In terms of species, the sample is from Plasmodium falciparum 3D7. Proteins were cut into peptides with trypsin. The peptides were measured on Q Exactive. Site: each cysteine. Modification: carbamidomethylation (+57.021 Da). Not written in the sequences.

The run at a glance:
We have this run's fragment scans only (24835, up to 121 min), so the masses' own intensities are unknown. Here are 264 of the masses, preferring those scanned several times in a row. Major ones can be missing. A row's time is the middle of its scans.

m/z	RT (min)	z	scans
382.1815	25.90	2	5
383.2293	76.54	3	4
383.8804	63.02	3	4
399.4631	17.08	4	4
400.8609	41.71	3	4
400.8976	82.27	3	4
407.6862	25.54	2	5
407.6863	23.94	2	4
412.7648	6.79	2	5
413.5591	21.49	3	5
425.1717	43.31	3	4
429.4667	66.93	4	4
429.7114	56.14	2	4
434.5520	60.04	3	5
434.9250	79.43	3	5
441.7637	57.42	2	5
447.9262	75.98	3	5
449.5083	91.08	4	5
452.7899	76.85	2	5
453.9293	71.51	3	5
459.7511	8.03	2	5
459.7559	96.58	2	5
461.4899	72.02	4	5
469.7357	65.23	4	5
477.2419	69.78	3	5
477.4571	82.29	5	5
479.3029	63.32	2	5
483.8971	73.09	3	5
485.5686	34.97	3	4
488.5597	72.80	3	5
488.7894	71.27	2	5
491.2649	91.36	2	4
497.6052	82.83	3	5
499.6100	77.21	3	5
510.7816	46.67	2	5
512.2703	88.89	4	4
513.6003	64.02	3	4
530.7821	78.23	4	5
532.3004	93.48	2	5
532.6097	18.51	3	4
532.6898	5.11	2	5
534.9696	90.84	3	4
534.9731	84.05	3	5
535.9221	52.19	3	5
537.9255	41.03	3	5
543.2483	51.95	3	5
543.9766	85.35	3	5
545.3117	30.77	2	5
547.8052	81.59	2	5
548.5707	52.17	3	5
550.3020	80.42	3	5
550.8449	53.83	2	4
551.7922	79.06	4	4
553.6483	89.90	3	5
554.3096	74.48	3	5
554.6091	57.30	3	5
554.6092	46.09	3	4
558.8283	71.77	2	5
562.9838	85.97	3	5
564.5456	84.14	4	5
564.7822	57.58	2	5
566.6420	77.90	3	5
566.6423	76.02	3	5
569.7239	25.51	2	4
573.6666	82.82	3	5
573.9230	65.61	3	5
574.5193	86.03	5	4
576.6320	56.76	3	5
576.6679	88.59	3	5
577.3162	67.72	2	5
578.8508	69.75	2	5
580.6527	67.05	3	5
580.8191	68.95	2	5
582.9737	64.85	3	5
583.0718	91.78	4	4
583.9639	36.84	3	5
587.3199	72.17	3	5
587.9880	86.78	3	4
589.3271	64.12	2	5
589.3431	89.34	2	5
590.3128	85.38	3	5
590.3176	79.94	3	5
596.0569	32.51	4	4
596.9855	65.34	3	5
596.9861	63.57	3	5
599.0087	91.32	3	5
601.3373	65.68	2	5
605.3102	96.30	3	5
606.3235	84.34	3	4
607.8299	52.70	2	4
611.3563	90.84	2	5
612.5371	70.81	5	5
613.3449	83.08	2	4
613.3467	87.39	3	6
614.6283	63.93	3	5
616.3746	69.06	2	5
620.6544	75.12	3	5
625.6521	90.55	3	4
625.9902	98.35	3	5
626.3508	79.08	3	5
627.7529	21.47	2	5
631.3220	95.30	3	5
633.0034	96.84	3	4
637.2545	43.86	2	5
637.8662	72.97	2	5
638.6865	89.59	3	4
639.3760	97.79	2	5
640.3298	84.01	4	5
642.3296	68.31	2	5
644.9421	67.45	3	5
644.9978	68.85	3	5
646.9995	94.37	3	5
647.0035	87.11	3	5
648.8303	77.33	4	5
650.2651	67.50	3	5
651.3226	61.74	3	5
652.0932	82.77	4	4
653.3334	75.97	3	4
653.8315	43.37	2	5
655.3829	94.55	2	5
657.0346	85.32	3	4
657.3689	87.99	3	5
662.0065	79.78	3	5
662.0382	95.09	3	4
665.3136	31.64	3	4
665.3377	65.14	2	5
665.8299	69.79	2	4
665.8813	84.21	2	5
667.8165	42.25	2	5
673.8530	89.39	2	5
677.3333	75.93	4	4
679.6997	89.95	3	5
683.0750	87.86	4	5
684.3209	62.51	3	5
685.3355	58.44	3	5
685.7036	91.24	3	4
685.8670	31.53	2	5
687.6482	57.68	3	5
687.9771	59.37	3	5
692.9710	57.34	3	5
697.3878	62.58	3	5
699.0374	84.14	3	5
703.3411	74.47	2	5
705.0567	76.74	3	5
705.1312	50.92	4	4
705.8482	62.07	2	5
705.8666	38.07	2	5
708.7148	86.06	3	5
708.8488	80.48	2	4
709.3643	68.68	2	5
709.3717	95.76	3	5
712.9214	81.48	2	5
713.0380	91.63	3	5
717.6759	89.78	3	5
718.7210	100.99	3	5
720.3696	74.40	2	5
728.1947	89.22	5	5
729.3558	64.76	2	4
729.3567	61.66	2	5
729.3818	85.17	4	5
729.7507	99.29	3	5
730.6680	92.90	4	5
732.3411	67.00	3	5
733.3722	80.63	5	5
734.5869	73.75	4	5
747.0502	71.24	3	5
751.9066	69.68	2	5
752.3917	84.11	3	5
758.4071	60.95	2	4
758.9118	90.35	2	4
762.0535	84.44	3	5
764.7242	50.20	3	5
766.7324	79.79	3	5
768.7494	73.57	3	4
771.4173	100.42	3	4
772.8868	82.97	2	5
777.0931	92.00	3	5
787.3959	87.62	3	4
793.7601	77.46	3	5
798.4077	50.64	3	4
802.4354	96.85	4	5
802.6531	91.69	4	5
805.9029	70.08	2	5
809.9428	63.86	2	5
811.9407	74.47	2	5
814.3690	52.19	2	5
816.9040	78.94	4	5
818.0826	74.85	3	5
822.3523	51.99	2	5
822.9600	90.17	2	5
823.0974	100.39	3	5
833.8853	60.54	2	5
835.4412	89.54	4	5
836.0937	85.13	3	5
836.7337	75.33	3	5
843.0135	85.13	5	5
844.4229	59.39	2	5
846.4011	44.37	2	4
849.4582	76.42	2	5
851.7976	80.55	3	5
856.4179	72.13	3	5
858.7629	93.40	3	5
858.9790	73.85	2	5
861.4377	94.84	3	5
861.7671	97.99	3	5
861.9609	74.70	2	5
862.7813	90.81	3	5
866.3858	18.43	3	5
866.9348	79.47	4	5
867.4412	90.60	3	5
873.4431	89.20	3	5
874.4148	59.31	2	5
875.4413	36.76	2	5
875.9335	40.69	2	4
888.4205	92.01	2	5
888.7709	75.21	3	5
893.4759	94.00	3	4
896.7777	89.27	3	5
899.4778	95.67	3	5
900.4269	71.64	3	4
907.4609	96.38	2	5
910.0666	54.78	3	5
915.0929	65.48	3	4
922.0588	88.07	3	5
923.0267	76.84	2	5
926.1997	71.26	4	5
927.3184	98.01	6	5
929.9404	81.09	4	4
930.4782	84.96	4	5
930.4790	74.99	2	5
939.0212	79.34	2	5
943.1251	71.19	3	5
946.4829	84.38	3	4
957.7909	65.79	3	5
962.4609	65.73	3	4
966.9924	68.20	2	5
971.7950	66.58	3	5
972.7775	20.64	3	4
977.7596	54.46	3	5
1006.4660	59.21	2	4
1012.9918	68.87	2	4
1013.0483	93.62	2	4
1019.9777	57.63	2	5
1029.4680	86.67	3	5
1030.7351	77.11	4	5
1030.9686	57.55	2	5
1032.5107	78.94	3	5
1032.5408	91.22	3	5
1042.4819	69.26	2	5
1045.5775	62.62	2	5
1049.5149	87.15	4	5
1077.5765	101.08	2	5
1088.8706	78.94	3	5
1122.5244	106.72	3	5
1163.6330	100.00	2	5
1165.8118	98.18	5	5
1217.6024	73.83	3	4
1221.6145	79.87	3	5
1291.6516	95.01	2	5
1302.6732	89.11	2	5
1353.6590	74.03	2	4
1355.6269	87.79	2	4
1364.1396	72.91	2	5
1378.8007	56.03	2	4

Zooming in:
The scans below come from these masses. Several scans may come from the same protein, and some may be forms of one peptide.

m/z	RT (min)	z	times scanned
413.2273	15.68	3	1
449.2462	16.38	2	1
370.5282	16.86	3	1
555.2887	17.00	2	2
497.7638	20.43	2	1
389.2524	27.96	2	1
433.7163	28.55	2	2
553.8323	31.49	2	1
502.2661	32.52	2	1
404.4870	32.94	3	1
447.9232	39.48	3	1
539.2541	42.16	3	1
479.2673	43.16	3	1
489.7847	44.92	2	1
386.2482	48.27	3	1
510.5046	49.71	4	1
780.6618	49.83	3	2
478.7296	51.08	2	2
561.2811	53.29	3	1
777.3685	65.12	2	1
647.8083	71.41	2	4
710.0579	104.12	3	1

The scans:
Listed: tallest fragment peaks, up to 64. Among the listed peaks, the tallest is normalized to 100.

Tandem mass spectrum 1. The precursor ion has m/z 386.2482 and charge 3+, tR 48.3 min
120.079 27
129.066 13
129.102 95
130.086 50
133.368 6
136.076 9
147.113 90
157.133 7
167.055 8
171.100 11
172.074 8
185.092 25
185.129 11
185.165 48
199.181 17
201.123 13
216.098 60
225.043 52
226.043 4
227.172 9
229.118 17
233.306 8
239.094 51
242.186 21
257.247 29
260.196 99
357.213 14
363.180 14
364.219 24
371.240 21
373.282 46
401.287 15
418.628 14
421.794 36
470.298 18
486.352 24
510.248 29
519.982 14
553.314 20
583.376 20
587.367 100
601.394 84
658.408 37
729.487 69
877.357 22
Peptide call: TNVIKDIILK (confidence 99%)
From: hydroxyethylthiazole kinase (PF3D7_1239600, Q8I527)
Marked peaks:
ion	m/z
y1	147.113
y2	260.196
y3	373.282
y5	601.394
y6	729.487
y7^2+	421.794
b2	216.098
y1-H2O	129.102
y1-NH3	130.086
y2-H2O	242.186
y5-H2O	583.376
IKD internal	357.213
IKDI internal	470.298

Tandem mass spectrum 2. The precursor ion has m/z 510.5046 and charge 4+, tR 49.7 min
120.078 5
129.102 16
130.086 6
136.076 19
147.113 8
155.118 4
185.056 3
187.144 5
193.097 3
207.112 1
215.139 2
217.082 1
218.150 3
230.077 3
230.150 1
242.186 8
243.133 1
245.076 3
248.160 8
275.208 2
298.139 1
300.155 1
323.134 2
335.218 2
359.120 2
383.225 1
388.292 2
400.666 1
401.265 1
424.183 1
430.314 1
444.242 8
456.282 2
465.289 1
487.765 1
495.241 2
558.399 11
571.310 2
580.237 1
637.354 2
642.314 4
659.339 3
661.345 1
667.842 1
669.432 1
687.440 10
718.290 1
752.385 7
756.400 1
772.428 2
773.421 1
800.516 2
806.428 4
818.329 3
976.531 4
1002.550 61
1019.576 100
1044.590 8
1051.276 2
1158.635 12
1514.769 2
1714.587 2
Peptide call: DNKTSDGYNDELEGILKK (confidence 99%)
From: P-type sodium-transporting ATPase4 (ATP4, A0A143ZZK9)
Marked peaks:
ion	m/z
y1	147.113
y2	275.208
y3	388.292
y5	558.399
y6	687.440
y7	800.516
y8^2+	465.289
y9	1044.590
y10	1158.635
y11^2+	661.345
b2	230.077
b7	718.290
y1-H2O	129.102
y1-NH3	130.086
y6-H2O	669.432
y6-H2O^2+	335.218
y8-H2O^2+	456.282
y10-NH3^2+	571.310
LEG internal	300.155
NDE internal	359.120
immonium Y	136.076

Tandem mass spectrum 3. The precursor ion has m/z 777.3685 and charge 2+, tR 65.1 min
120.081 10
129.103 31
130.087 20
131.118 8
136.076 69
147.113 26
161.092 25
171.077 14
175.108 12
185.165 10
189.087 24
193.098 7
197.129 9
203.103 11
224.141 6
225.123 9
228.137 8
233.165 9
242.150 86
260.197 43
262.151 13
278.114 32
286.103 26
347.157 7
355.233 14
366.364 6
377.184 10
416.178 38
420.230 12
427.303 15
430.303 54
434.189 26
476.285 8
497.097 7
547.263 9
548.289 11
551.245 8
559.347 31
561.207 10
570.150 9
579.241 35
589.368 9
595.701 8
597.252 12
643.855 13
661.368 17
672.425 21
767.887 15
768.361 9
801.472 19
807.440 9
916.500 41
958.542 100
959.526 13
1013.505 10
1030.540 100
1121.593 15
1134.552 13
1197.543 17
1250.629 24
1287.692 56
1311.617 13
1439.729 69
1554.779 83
Peptide call: TSDGYNDELEGILK (confidence 99%)
From: P-type sodium-transporting ATPase4 (ATP4, A0A143ZZK9)
Marked peaks:
ion	m/z
y1	147.113
y2	260.197
y4	430.303
y5	559.347
y6	672.425
y7	801.472
y8	916.500
y9	1030.540
y11	1250.629
b2	189.087
y1-H2O	129.103
y1-NH3	130.087
b2-H2O	171.077
b3-H2O	286.103
a2	161.092
p-H2O^2+	768.361
immonium Y	136.076

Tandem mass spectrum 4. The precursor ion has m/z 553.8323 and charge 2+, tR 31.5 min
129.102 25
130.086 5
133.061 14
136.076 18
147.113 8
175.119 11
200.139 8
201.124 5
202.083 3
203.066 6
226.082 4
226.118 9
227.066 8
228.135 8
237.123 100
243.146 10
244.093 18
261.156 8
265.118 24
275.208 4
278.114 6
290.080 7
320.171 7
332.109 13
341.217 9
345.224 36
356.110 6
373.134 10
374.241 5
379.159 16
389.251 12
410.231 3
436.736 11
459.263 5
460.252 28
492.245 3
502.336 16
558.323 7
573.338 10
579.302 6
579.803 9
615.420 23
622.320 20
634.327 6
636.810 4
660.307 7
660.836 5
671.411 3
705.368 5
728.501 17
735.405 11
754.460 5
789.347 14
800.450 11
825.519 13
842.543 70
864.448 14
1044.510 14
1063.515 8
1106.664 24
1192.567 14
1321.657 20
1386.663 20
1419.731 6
Peptide call: TYNLLINKK (confidence 99%)
From: YOP1-like protein, putative (PF3D7_1358700, Q8IDB8)
Marked peaks:
ion	m/z
y1	147.113
y2	275.208
y3	389.251
y4	502.336
y5	615.420
y6	728.501
y7	842.543
b2	265.118
b3	379.159
b4	492.245
y1-H2O	129.102
y1-NH3	130.086
y7-NH3	825.519
a2	237.123
p	1106.664
NLL internal	341.217
immonium Y	136.076
Likely co-fragmented peptide: DQEITM(ox)INK (2+), giving b2 244.093, y2 261.156, b3 373.134, y3 374.241, y5 622.320, y6 735.405, y7 864.448

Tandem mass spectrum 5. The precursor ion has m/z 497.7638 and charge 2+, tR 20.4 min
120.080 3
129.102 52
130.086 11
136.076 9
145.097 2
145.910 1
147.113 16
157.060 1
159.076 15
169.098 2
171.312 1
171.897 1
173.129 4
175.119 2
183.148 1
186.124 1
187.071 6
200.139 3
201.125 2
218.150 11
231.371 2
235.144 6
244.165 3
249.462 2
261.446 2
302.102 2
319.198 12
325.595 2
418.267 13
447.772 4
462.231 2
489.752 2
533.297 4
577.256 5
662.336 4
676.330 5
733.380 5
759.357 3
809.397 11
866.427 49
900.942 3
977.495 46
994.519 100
Peptide call: KGFEDVTAK (confidence 99%)
From: P-type sodium-transporting ATPase4 (ATP4, A0A143ZZK9)
Marked peaks:
ion	m/z
y1	147.113
y2	218.150
y3	319.198
y4	418.267
y5	533.297
y6	662.336
y7	809.397
y8	866.427
b2	186.124
b4	462.231
b6	676.330
y1-H2O	129.102
y1-NH3	130.086
y2-H2O	200.139
y2-NH3	201.125
b2-NH3	169.098
p	994.519
immonium F	120.080

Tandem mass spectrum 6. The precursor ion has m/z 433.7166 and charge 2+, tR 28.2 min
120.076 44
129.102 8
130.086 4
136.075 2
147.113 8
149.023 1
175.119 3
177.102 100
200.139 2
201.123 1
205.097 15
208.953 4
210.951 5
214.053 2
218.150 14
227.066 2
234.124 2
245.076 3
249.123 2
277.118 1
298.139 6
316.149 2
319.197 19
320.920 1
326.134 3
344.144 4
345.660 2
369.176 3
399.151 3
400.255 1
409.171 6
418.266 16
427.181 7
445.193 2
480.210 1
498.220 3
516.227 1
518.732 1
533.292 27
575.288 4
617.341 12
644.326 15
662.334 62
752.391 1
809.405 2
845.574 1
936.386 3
Compared with scan 5, this peptide measures about 128.09 Da lighter. The peaks in common include scan 5's y1, y2, y3, y4, y5, y6 and y7.
Peptide call: GFEDVTAK (confidence 99%)
From: P-type sodium-transporting ATPase4 (ATP4, A0A143ZZK9)
Marked peaks:
ion	m/z
y1	147.113
y2	218.150
y3	319.197
y4	418.266
y5	533.292
y6	662.334
y7	809.405
b2	205.097
y1-H2O	129.102
y1-NH3	130.086
y2-H2O	200.139
y2-NH3	201.123
y4-H2O	400.255
y6-H2O	644.326
a2	177.102
ED-H2O internal	227.066
ED internal	245.076
FE-CO internal	249.123
FE internal	277.118
DVT-H2O internal	298.139
DVT internal	316.149
EDV-H2O internal	326.134
EDV internal	344.144
EDVT internal	445.193

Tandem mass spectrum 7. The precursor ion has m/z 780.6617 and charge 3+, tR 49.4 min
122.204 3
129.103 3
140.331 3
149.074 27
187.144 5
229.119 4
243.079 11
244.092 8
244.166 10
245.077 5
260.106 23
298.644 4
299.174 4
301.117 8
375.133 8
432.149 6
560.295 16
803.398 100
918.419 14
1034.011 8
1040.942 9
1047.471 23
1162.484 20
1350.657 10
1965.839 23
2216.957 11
Peptide call: MQDGCSGDLTLDEN(deam)GWCRPK (confidence 90%)
From: P-type sodium-transporting ATPase4 (ATP4, A0A143ZZK9)
Marked peaks:
ion	m/z
y2	244.166
y4	560.295
y6	803.398
y7	918.419
y8	1047.471
y9	1162.484
y17	1965.839
y18^2+	1040.942
b2	260.106
b3	375.133
b4	432.149
y1-H2O	129.103
b2-NH3	243.079
DL internal	229.119
QD internal	244.092
DE internal	245.077

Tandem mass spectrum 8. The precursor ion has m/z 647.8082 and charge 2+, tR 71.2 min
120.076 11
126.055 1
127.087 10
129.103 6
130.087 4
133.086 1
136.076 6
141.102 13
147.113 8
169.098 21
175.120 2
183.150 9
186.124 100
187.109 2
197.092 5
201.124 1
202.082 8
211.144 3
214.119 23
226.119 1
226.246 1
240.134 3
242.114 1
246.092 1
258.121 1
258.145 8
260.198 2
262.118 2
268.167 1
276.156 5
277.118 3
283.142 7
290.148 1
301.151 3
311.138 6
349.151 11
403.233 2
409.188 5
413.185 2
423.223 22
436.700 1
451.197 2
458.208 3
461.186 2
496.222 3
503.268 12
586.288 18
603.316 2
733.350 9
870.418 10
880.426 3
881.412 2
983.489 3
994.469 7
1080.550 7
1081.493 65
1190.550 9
Peptide call: NVSNFFYFEK (confidence 99%)
From: YOP1-like protein, putative (PF3D7_1358700, Q8IDB8)
Marked peaks:
ion	m/z
y1	147.113
y2	276.156
y3	423.223
y4	586.288
y5	733.350
y6	880.426
y7	994.469
y8	1081.493
b2	214.119
b3	301.151
y1-H2O	129.103
y1-NH3	130.087
y2-H2O	258.145
b2-NH3	197.092
b3-H2O	283.142
a2	186.124
VS-H2O internal	169.098
VS internal	187.109
SN internal	202.082
NF internal	262.118
FE internal	277.118
FY internal	311.138
SNF internal	349.151
NFF internal	409.188
FFY internal	458.208
SNFF internal	496.222
immonium Y	136.076

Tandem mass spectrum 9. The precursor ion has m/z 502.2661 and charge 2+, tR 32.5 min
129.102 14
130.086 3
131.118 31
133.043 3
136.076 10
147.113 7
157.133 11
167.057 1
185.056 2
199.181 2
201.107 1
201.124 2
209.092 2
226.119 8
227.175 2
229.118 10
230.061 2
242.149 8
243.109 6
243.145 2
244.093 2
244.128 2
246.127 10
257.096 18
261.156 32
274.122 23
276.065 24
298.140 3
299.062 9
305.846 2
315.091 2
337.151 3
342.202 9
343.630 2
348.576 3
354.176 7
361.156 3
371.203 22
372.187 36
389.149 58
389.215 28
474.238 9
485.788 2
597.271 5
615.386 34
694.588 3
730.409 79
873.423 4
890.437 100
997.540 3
Peptide call: ICDLIQNK (confidence 99%)
From: YOP1-like protein, putative (PF3D7_1358700, Q8IDB8)
Marked peaks:
ion	m/z
y1	147.113
y2	261.156
y3	389.215
y5	615.386
y6	730.409
y7	890.437
b2	274.122
b3	389.149
y1-H2O	129.102
y1-NH3	130.086
y2-H2O	243.145
y2-NH3	244.128
y3-H2O	371.203
y3-NH3	372.187
a2	246.127
a3	361.156
LI-CO internal	199.181
DL-CO internal	201.124
LI internal	227.175
DL internal	229.118
IQ internal	242.149
QN internal	243.109
CD internal	276.065
DLI internal	342.202
immonium C(cam)	133.043

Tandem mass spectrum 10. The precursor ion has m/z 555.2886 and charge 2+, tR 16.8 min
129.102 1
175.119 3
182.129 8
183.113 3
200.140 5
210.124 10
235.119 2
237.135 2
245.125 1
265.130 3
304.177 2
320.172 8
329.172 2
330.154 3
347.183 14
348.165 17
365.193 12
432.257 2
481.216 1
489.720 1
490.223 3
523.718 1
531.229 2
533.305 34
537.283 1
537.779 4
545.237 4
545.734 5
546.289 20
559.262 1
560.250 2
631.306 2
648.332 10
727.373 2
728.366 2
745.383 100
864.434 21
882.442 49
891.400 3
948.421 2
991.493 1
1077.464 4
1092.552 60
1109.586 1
Peptide call: QVHPDTGISR (confidence 99%)
From: Histone H2B (PF3D7_1105100, Q8IIV1)
Marked peaks:
ion	m/z
y1	175.119
y4	432.257
y5	533.305
y6	648.332
y7	745.383
y8	882.442
b3	365.193
y2-NH3	245.125
y6-NH3	631.306
y7-H2O	727.373
y8-H2O	864.434
b2-H2O	210.124
b3-H2O	347.183
b3-NH3	348.165
b5-H2O	559.262
b5-NH3	560.250
a2	200.140
p-H2O^2+	546.289
HP internal	235.119
VH internal	237.135

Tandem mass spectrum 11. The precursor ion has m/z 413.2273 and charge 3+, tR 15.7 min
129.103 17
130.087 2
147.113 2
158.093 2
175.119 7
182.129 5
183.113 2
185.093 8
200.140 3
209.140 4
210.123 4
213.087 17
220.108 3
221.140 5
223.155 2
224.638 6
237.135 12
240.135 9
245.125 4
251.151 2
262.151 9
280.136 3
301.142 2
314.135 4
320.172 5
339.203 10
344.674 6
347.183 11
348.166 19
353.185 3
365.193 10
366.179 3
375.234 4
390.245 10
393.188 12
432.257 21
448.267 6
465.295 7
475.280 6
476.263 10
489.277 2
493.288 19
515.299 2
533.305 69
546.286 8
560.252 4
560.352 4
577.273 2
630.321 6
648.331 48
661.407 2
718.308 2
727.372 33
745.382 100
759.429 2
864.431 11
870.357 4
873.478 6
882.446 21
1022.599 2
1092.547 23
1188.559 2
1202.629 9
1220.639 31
Relative to scan 10, the neutral mass is about 128.10 Da heavier. The peaks in common include scan 10's y1, y4, y5, y6, y7 and y8. Moved by the same mass: scan 10's b3 to 493.288 (b4 here).
Peptide call: KQVHPDTGISR (confidence 99%)
From: Histone H2B (PF3D7_1105100, Q8IIV1)
Marked peaks:
ion	m/z
y1	175.119
y2	262.151
y3	375.234
y4	432.257
y5	533.305
y6	648.331
y7	745.382
y8	882.446
b4	493.288
b6^2+	353.185
y1-NH3	158.093
y2-NH3	245.125
y5-H2O	515.299
y6-H2O	630.321
y7-H2O	727.372
y8-H2O	864.431
y10-NH3	1092.547
y10-H2O^2+	546.286
b2-NH3	240.135
b3-NH3	339.203
b4-H2O	475.280
b4-NH3	476.263
b6-NH3^2+	344.674
a4	465.295
PD-CO internal	185.093
VH-CO internal	209.140
PD internal	213.087
VH internal	237.135
PDT internal	314.135
QVH internal	365.193

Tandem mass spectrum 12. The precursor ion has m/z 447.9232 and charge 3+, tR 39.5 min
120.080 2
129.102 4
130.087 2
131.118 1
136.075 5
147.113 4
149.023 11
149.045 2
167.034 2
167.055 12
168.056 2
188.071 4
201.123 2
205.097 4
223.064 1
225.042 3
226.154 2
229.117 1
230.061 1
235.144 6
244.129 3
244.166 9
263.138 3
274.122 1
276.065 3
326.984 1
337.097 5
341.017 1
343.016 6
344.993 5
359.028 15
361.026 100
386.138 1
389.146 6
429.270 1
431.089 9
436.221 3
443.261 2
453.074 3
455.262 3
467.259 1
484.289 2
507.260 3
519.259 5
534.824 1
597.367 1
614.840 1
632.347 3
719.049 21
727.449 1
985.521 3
Compared with scan 9, the neutral mass is about 338.23 Da heavier. The peaks in common include that scan's b2, b3 and y1. Shifted by that mass: that scan's y3 to 727.449 (y6 here).
Peptide call: ICDLIQNKIPK (confidence 90%)
From: YOP1-like protein, putative (PF3D7_1358700, Q8IDB8)
Marked peaks:
ion	m/z
y1	147.113
y2	244.166
y6	727.449
y9^2+	534.824
y10^2+	614.840
b2	274.122
b3	389.146
b8	985.521
y1-H2O	129.102
y1-NH3	130.087
y2-H2O	226.154

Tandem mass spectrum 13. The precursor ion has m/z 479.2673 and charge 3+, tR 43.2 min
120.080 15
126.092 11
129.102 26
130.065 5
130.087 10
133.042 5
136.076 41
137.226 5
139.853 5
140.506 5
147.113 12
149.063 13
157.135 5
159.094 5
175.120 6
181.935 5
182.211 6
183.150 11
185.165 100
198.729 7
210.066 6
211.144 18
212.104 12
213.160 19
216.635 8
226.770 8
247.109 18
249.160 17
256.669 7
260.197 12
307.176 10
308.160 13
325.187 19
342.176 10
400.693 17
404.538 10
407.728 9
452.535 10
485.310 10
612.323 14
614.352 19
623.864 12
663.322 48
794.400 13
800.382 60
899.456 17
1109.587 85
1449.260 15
Peptide call: VINPLVHCITNR (confidence 99%)
From: hydroxyethylthiazole kinase (PF3D7_1239600, Q8I527)
Marked peaks:
ion	m/z
y1	175.120
y5	663.322
y6	800.382
y6^2+	400.693
y7	899.456
y9	1109.587
y10^2+	612.323
b2	213.160
a2	185.165
PL-CO internal	183.150
PL internal	211.144
NP internal	212.104
INP internal	325.187
immonium C(cam)	133.042

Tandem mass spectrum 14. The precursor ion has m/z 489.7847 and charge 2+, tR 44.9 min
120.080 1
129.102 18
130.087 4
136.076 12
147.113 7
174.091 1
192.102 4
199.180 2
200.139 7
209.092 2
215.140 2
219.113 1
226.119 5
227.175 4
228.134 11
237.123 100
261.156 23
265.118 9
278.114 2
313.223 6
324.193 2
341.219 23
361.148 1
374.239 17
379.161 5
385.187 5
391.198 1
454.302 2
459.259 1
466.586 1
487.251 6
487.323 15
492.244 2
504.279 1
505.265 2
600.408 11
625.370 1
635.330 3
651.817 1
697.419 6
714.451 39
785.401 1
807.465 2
Relative to scan 4, the neutral mass is about 128.10 Da lighter. The peaks in common include scan 4's b2, b3, b4 and y1. Shifted by that mass: that scan's y3 to 261.156 (y2 here), y4 to 374.239 (y3 here), y5 to 487.323 (y4 here), y6 to 600.408 (y5 here), y7 to 714.451 (y6 here).
Peptide call: TYNLLINK (confidence 99%)
From: YOP1-like protein, putative (PF3D7_1358700, Q8IDB8)
Marked peaks:
ion	m/z
y1	147.113
y2	261.156
y3	374.239
y4	487.323
y5	600.408
y6	714.451
b2	265.118
b3	379.161
b4	492.244
y1-H2O	129.102
y1-NH3	130.087
y6-NH3	697.419
b3-H2O	361.148
a2	237.123
LL-CO internal	199.180
NL-CO internal	200.139
LL internal	227.175
NL internal	228.134
YN internal	278.114
NLL internal	341.219
YNL internal	391.198
NLLI internal	454.302
YNLL internal	504.279
immonium Y	136.076

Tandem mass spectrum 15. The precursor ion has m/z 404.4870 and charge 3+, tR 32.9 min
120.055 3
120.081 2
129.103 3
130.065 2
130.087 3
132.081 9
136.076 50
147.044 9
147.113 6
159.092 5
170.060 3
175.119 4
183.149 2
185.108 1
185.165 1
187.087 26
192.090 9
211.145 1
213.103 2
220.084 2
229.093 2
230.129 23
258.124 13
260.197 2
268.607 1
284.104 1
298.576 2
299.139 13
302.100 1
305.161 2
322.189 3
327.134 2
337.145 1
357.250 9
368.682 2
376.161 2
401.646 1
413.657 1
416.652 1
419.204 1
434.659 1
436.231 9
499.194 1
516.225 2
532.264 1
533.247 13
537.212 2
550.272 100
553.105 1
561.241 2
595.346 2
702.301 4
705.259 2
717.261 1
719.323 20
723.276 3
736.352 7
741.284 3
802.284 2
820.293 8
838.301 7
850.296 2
Peptide call: no reliable match

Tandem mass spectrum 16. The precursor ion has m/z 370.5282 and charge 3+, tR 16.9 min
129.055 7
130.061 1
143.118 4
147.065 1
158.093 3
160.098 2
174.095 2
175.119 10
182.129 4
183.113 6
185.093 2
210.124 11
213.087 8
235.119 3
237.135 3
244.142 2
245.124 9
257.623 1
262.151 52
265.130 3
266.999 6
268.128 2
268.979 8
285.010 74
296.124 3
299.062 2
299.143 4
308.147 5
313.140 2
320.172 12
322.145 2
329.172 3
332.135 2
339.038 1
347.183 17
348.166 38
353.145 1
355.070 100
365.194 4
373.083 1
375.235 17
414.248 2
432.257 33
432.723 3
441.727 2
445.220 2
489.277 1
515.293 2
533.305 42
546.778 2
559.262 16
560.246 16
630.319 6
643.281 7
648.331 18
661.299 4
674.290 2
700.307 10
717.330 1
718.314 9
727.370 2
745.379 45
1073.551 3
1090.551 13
Same neutral mass as scan 10, in a different charge state and at about the same time. Shared peaks include scan 10's b3, y1, y4, y5, y6 and y7.
Peptide call: QVHPDTGISR (confidence 99%)
From: Histone H2B (PF3D7_1105100, Q8IIV1)
Marked peaks:
ion	m/z
y1	175.119
y2	262.151
y3	375.235
y4	432.257
y5	533.305
y6	648.331
y7	745.379
y8^2+	441.727
b3	365.194
y1-NH3	158.093
y2-H2O	244.142
y2-NH3	245.124
y4-H2O	414.248
y5-H2O	515.293
y6-H2O	630.319
y7-H2O	727.370
y8-H2O^2+	432.723
b2-H2O	210.124
b3-H2O	347.183
b3-NH3	348.166
b3-H2O^2+	174.095
b4-NH3	445.220
b5-H2O	559.262
b5-NH3	560.246
b6-NH3	661.299
b7-H2O	717.330
b7-NH3	718.314
PD-CO internal	185.093
PD internal	213.087
HP internal	235.119
VH internal	237.135

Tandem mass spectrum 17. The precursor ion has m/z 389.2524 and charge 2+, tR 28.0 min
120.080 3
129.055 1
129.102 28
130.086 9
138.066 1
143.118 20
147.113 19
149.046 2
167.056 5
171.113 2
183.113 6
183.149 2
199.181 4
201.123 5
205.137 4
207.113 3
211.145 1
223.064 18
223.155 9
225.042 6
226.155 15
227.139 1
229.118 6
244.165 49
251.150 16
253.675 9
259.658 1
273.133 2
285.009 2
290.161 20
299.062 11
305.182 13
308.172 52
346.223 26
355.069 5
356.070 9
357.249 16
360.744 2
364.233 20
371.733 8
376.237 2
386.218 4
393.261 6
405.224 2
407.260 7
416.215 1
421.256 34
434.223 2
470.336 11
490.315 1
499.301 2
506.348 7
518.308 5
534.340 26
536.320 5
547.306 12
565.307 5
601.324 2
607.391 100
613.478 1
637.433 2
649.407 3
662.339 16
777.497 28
Peptide call: GLHILPK (confidence 99%)
From: YOP1-like protein, putative (PF3D7_1358700, Q8IDB8)
Marked peaks:
ion	m/z
y1	147.113
y2	244.165
y3	357.249
y4	470.336
y5	607.391
y6^2+	360.744
b2	171.113
b3	308.172
b4	421.256
b5	534.340
y1-H2O	129.102
y1-NH3	130.086
y2-H2O	226.155
y2-NH3	227.139
b3-H2O	290.161
a2	143.118
a4	393.261
a5	506.348
p	777.497
LP-CO internal	183.149
LP internal	211.145
LH-CO internal	223.155
LH internal	251.150
LHI internal	364.233

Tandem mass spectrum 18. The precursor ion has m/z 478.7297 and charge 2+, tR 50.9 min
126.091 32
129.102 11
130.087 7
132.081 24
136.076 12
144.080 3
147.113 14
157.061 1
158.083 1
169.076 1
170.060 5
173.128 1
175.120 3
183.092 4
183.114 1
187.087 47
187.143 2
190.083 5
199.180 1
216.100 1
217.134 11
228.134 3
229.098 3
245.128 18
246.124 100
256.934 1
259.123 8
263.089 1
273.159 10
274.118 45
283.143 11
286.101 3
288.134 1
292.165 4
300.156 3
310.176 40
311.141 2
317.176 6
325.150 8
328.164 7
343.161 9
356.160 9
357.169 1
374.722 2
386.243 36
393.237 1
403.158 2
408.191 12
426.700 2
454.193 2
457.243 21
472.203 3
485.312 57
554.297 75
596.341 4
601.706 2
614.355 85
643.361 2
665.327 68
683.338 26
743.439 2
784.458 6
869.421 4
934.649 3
Peptide call: SWEPFYK (confidence 99%)
From: P-type sodium-transporting ATPase4 (ATP4, A0A143ZZK9)
Marked peaks:
ion	m/z
y1	147.113
y2	310.176
y3	457.243
y4	554.297
y5	683.338
y6	869.421
b2	274.118
b3	403.158
y1-H2O	129.102
y1-NH3	130.087
y2-H2O	292.165
y5-H2O	665.327
y6-NH3^2+	426.700
a2	246.124
PF-CO internal	217.134
PF internal	245.128
FY-CO internal	283.143
FY internal	311.141
PFY internal	408.191
immonium Y	136.076

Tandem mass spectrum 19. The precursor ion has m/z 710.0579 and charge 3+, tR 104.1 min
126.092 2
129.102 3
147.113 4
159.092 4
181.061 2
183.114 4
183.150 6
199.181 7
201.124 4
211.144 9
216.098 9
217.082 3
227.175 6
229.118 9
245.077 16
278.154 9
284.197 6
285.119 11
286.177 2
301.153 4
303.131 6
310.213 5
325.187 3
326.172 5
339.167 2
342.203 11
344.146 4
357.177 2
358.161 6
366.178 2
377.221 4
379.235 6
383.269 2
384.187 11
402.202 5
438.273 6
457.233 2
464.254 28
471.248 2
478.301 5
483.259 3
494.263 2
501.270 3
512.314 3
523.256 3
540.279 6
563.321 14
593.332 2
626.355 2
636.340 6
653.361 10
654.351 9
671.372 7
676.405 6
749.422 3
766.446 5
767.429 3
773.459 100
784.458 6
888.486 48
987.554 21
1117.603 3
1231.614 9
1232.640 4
Peptide call: TNSVVGILLDEVDPLVSVMK (confidence 99%)
From: 26S proteasome regulatory subunit 4 homolog (PF3D7_1008400, Q8IJW0)
Marked peaks:
ion	m/z
y1	147.113
y2	278.154
y3	377.221
y4	464.254
y5	563.321
y6	676.405
y7	773.459
y8	888.486
y9	987.554
y11	1231.614
b2	216.098
b3	303.131
b4	402.202
b5	501.270
b7	671.372
b8	784.458
y1-H2O	129.102
b3-H2O	285.119
b4-H2O	384.187
b5-H2O	483.259
b6-H2O	540.279
b7-H2O	653.361
b7-NH3	654.351
b8-H2O	766.446
b8-NH3	767.429
PL-CO internal	183.150
IL-CO internal	199.181
LD-CO internal	201.124
PL internal	211.144
DE-CO internal	217.082
IL internal	227.175
LD internal	229.118
DE internal	245.077
GIL internal	284.197
SVV internal	286.177
NSV internal	301.153
PLV internal	310.213
DPL internal	326.172
LLD internal	342.203
DEV internal	344.146
LDE internal	358.161
LDEV internal	457.233
LLDE internal	471.248

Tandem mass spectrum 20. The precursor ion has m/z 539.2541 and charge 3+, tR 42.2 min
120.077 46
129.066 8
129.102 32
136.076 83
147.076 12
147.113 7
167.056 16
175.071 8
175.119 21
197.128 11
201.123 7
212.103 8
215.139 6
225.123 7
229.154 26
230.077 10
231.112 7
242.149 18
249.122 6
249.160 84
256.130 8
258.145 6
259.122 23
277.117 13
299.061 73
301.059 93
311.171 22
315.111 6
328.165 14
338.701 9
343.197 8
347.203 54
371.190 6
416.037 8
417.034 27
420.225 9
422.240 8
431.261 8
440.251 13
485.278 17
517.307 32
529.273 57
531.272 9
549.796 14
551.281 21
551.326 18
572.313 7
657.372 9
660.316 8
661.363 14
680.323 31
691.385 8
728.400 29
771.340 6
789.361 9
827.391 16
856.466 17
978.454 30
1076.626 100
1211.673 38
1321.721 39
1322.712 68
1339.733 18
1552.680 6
Peptide call: SKLSDEEFEEFQK (confidence 90%)
From: Vacuole membrane protein 1, putative (PF3D7_1474600, Q8IK92)
Marked peaks:
ion	m/z
y1	147.113
y3	422.240
y4	551.281
y5	680.323
y6	827.391
b5	531.272
b6	660.316
b7	789.361
y1-H2O	129.102
y2-NH3	258.145
Likely co-fragmented peptide: YLQLELQAKPQER (3+), giving y1 175.119, y4 529.273, y6 728.400, y7 856.466, y10 1211.673, y11 1339.733

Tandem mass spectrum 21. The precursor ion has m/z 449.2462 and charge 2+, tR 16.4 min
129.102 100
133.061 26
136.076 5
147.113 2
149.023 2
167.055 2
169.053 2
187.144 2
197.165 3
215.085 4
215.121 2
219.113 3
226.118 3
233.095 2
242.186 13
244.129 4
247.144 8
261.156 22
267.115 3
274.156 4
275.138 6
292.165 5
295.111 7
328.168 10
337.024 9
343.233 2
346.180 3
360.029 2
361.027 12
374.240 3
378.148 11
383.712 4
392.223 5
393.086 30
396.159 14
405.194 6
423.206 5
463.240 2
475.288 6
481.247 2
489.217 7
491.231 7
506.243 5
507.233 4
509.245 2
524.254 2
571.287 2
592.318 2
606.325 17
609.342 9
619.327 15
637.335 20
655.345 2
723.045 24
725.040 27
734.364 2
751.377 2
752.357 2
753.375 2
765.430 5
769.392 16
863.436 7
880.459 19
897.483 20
Peptide call: KYMTIKN (confidence 99%)
From: P-type sodium-transporting ATPase4 (ATP4, A0A143ZZK9)
Marked peaks:
ion	m/z
y1	133.061
y2	261.156
y3	374.240
y4	475.288
y5	606.325
y6	769.392
b2	292.165
b3	423.206
b4	524.254
b5	637.335
b6	765.430
y2-NH3	244.129
y6-H2O	751.377
y6-NH3	752.357
b2-H2O	274.156
b2-NH3	275.138
b3-H2O	405.194
b4-H2O	506.243
b5-H2O	619.327
a5	609.342
p	897.483
MTI-H2O internal	328.168
TIK internal	343.233
MTI internal	346.180
YMT-H2O internal	378.148
YMT internal	396.159
YMTI internal	509.245
immonium Y	136.076

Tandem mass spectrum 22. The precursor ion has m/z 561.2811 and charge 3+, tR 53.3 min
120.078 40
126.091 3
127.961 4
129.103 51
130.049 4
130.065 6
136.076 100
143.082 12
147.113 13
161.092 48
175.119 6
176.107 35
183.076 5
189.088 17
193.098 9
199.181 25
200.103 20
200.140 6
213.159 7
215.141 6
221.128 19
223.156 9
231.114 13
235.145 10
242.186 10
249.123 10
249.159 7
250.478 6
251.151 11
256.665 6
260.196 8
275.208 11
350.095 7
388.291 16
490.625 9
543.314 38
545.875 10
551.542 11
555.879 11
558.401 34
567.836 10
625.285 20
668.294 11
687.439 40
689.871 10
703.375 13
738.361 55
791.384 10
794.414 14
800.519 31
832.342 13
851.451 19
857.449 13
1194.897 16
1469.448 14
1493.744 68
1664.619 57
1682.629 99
Relative to scan 3, this peptide measures about 128.10 Da heavier. Shared peaks include that scan's b2 and y1. Shifted by that mass: scan 3's y2 to 388.291 (y3 here), y4 to 558.401 (y5 here), y5 to 687.439 (y6 here), y6 to 800.519 (y7 here).
Peptide call: TSDGYNDELEGILKK (confidence 99%)
From: P-type sodium-transporting ATPase4 (ATP4, A0A143ZZK9)
Marked peaks:
ion	m/z
y1	147.113
y2	275.208
y3	388.291
y5	558.401
y6	687.439
y7	800.519
y12^2+	689.871
y13	1493.744
b2	189.088
y1-H2O	129.103
y13-H2O^2+	738.361
a2	161.092
immonium Y	136.076

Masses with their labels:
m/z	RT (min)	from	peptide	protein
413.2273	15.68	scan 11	KQVHPDTGISR	Histone H2B (Q8IIV1)
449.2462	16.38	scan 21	KYMTIKN	ATP4
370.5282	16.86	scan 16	QVHPDTGISR	Histone H2B (Q8IIV1)
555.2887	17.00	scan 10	QVHPDTGISR	Histone H2B (Q8IIV1)
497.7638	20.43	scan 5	KGFEDVTAK	ATP4
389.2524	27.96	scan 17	GLHILPK	YOP1-like protein, putative (Q8IDB8)
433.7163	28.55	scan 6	GFEDVTAK	ATP4
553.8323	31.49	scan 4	TYNLLINKK	YOP1-like protein, putative (Q8IDB8)
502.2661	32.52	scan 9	ICDLIQNK	YOP1-like protein, putative (Q8IDB8)
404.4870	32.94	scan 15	unknown	-
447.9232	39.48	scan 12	ICDLIQNKIPK	YOP1-like protein, putative (Q8IDB8)
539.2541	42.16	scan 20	SKLSDEEFEEFQK	Vacuole membrane protein 1, putative (Q8IK92)
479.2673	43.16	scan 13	VINPLVHCITNR	hydroxyethylthiazole kinase (Q8I527)
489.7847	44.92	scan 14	TYNLLINK	YOP1-like protein, putative (Q8IDB8)
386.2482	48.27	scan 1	TNVIKDIILK	hydroxyethylthiazole kinase (Q8I527)
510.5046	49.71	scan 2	DNKTSDGYNDELEGILKK	ATP4
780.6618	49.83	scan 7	MQDGCSGDLTLDEN(deam)GWCRPK	ATP4
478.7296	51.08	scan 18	SWEPFYK	ATP4
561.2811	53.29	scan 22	TSDGYNDELEGILKK	ATP4
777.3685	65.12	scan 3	TSDGYNDELEGILK	ATP4
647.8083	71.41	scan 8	NVSNFFYFEK	YOP1-like protein, putative (Q8IDB8)
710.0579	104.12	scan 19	TNSVVGILLDEVDPLVSVMK	26S proteasome regulatory subunit 4 homolog (Q8IJW0)

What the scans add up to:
- Scans 1 and 13: 2 peptides of hydroxyethylthiazole kinase (PF3D7_1239600, Q8I527). These scans cover residues 38-49 and 130-139 of its 302 residues.
- Scans 2, 3, 5, 6, 7, 18, 21 and 22: 8 peptides of P-type sodium-transporting ATPase4 (ATP4, A0A143ZZK9). These scans cover residues 1114-1159, 1185-1191 and 1258-1264 of its 1264 residues.
- Scans 4, 8, 9, 12, 14 and 17: 6 peptides of YOP1-like protein, putative (PF3D7_1358700, Q8IDB8). These scans cover residues 2-8, 27-35 and 114-134 of its 153 residues.
- Scans 10, 11 and 16: 2 peptides of Histone H2B (PF3D7_1105100, Q8IIV1). These scans cover residues 39-49 of its 117 residues.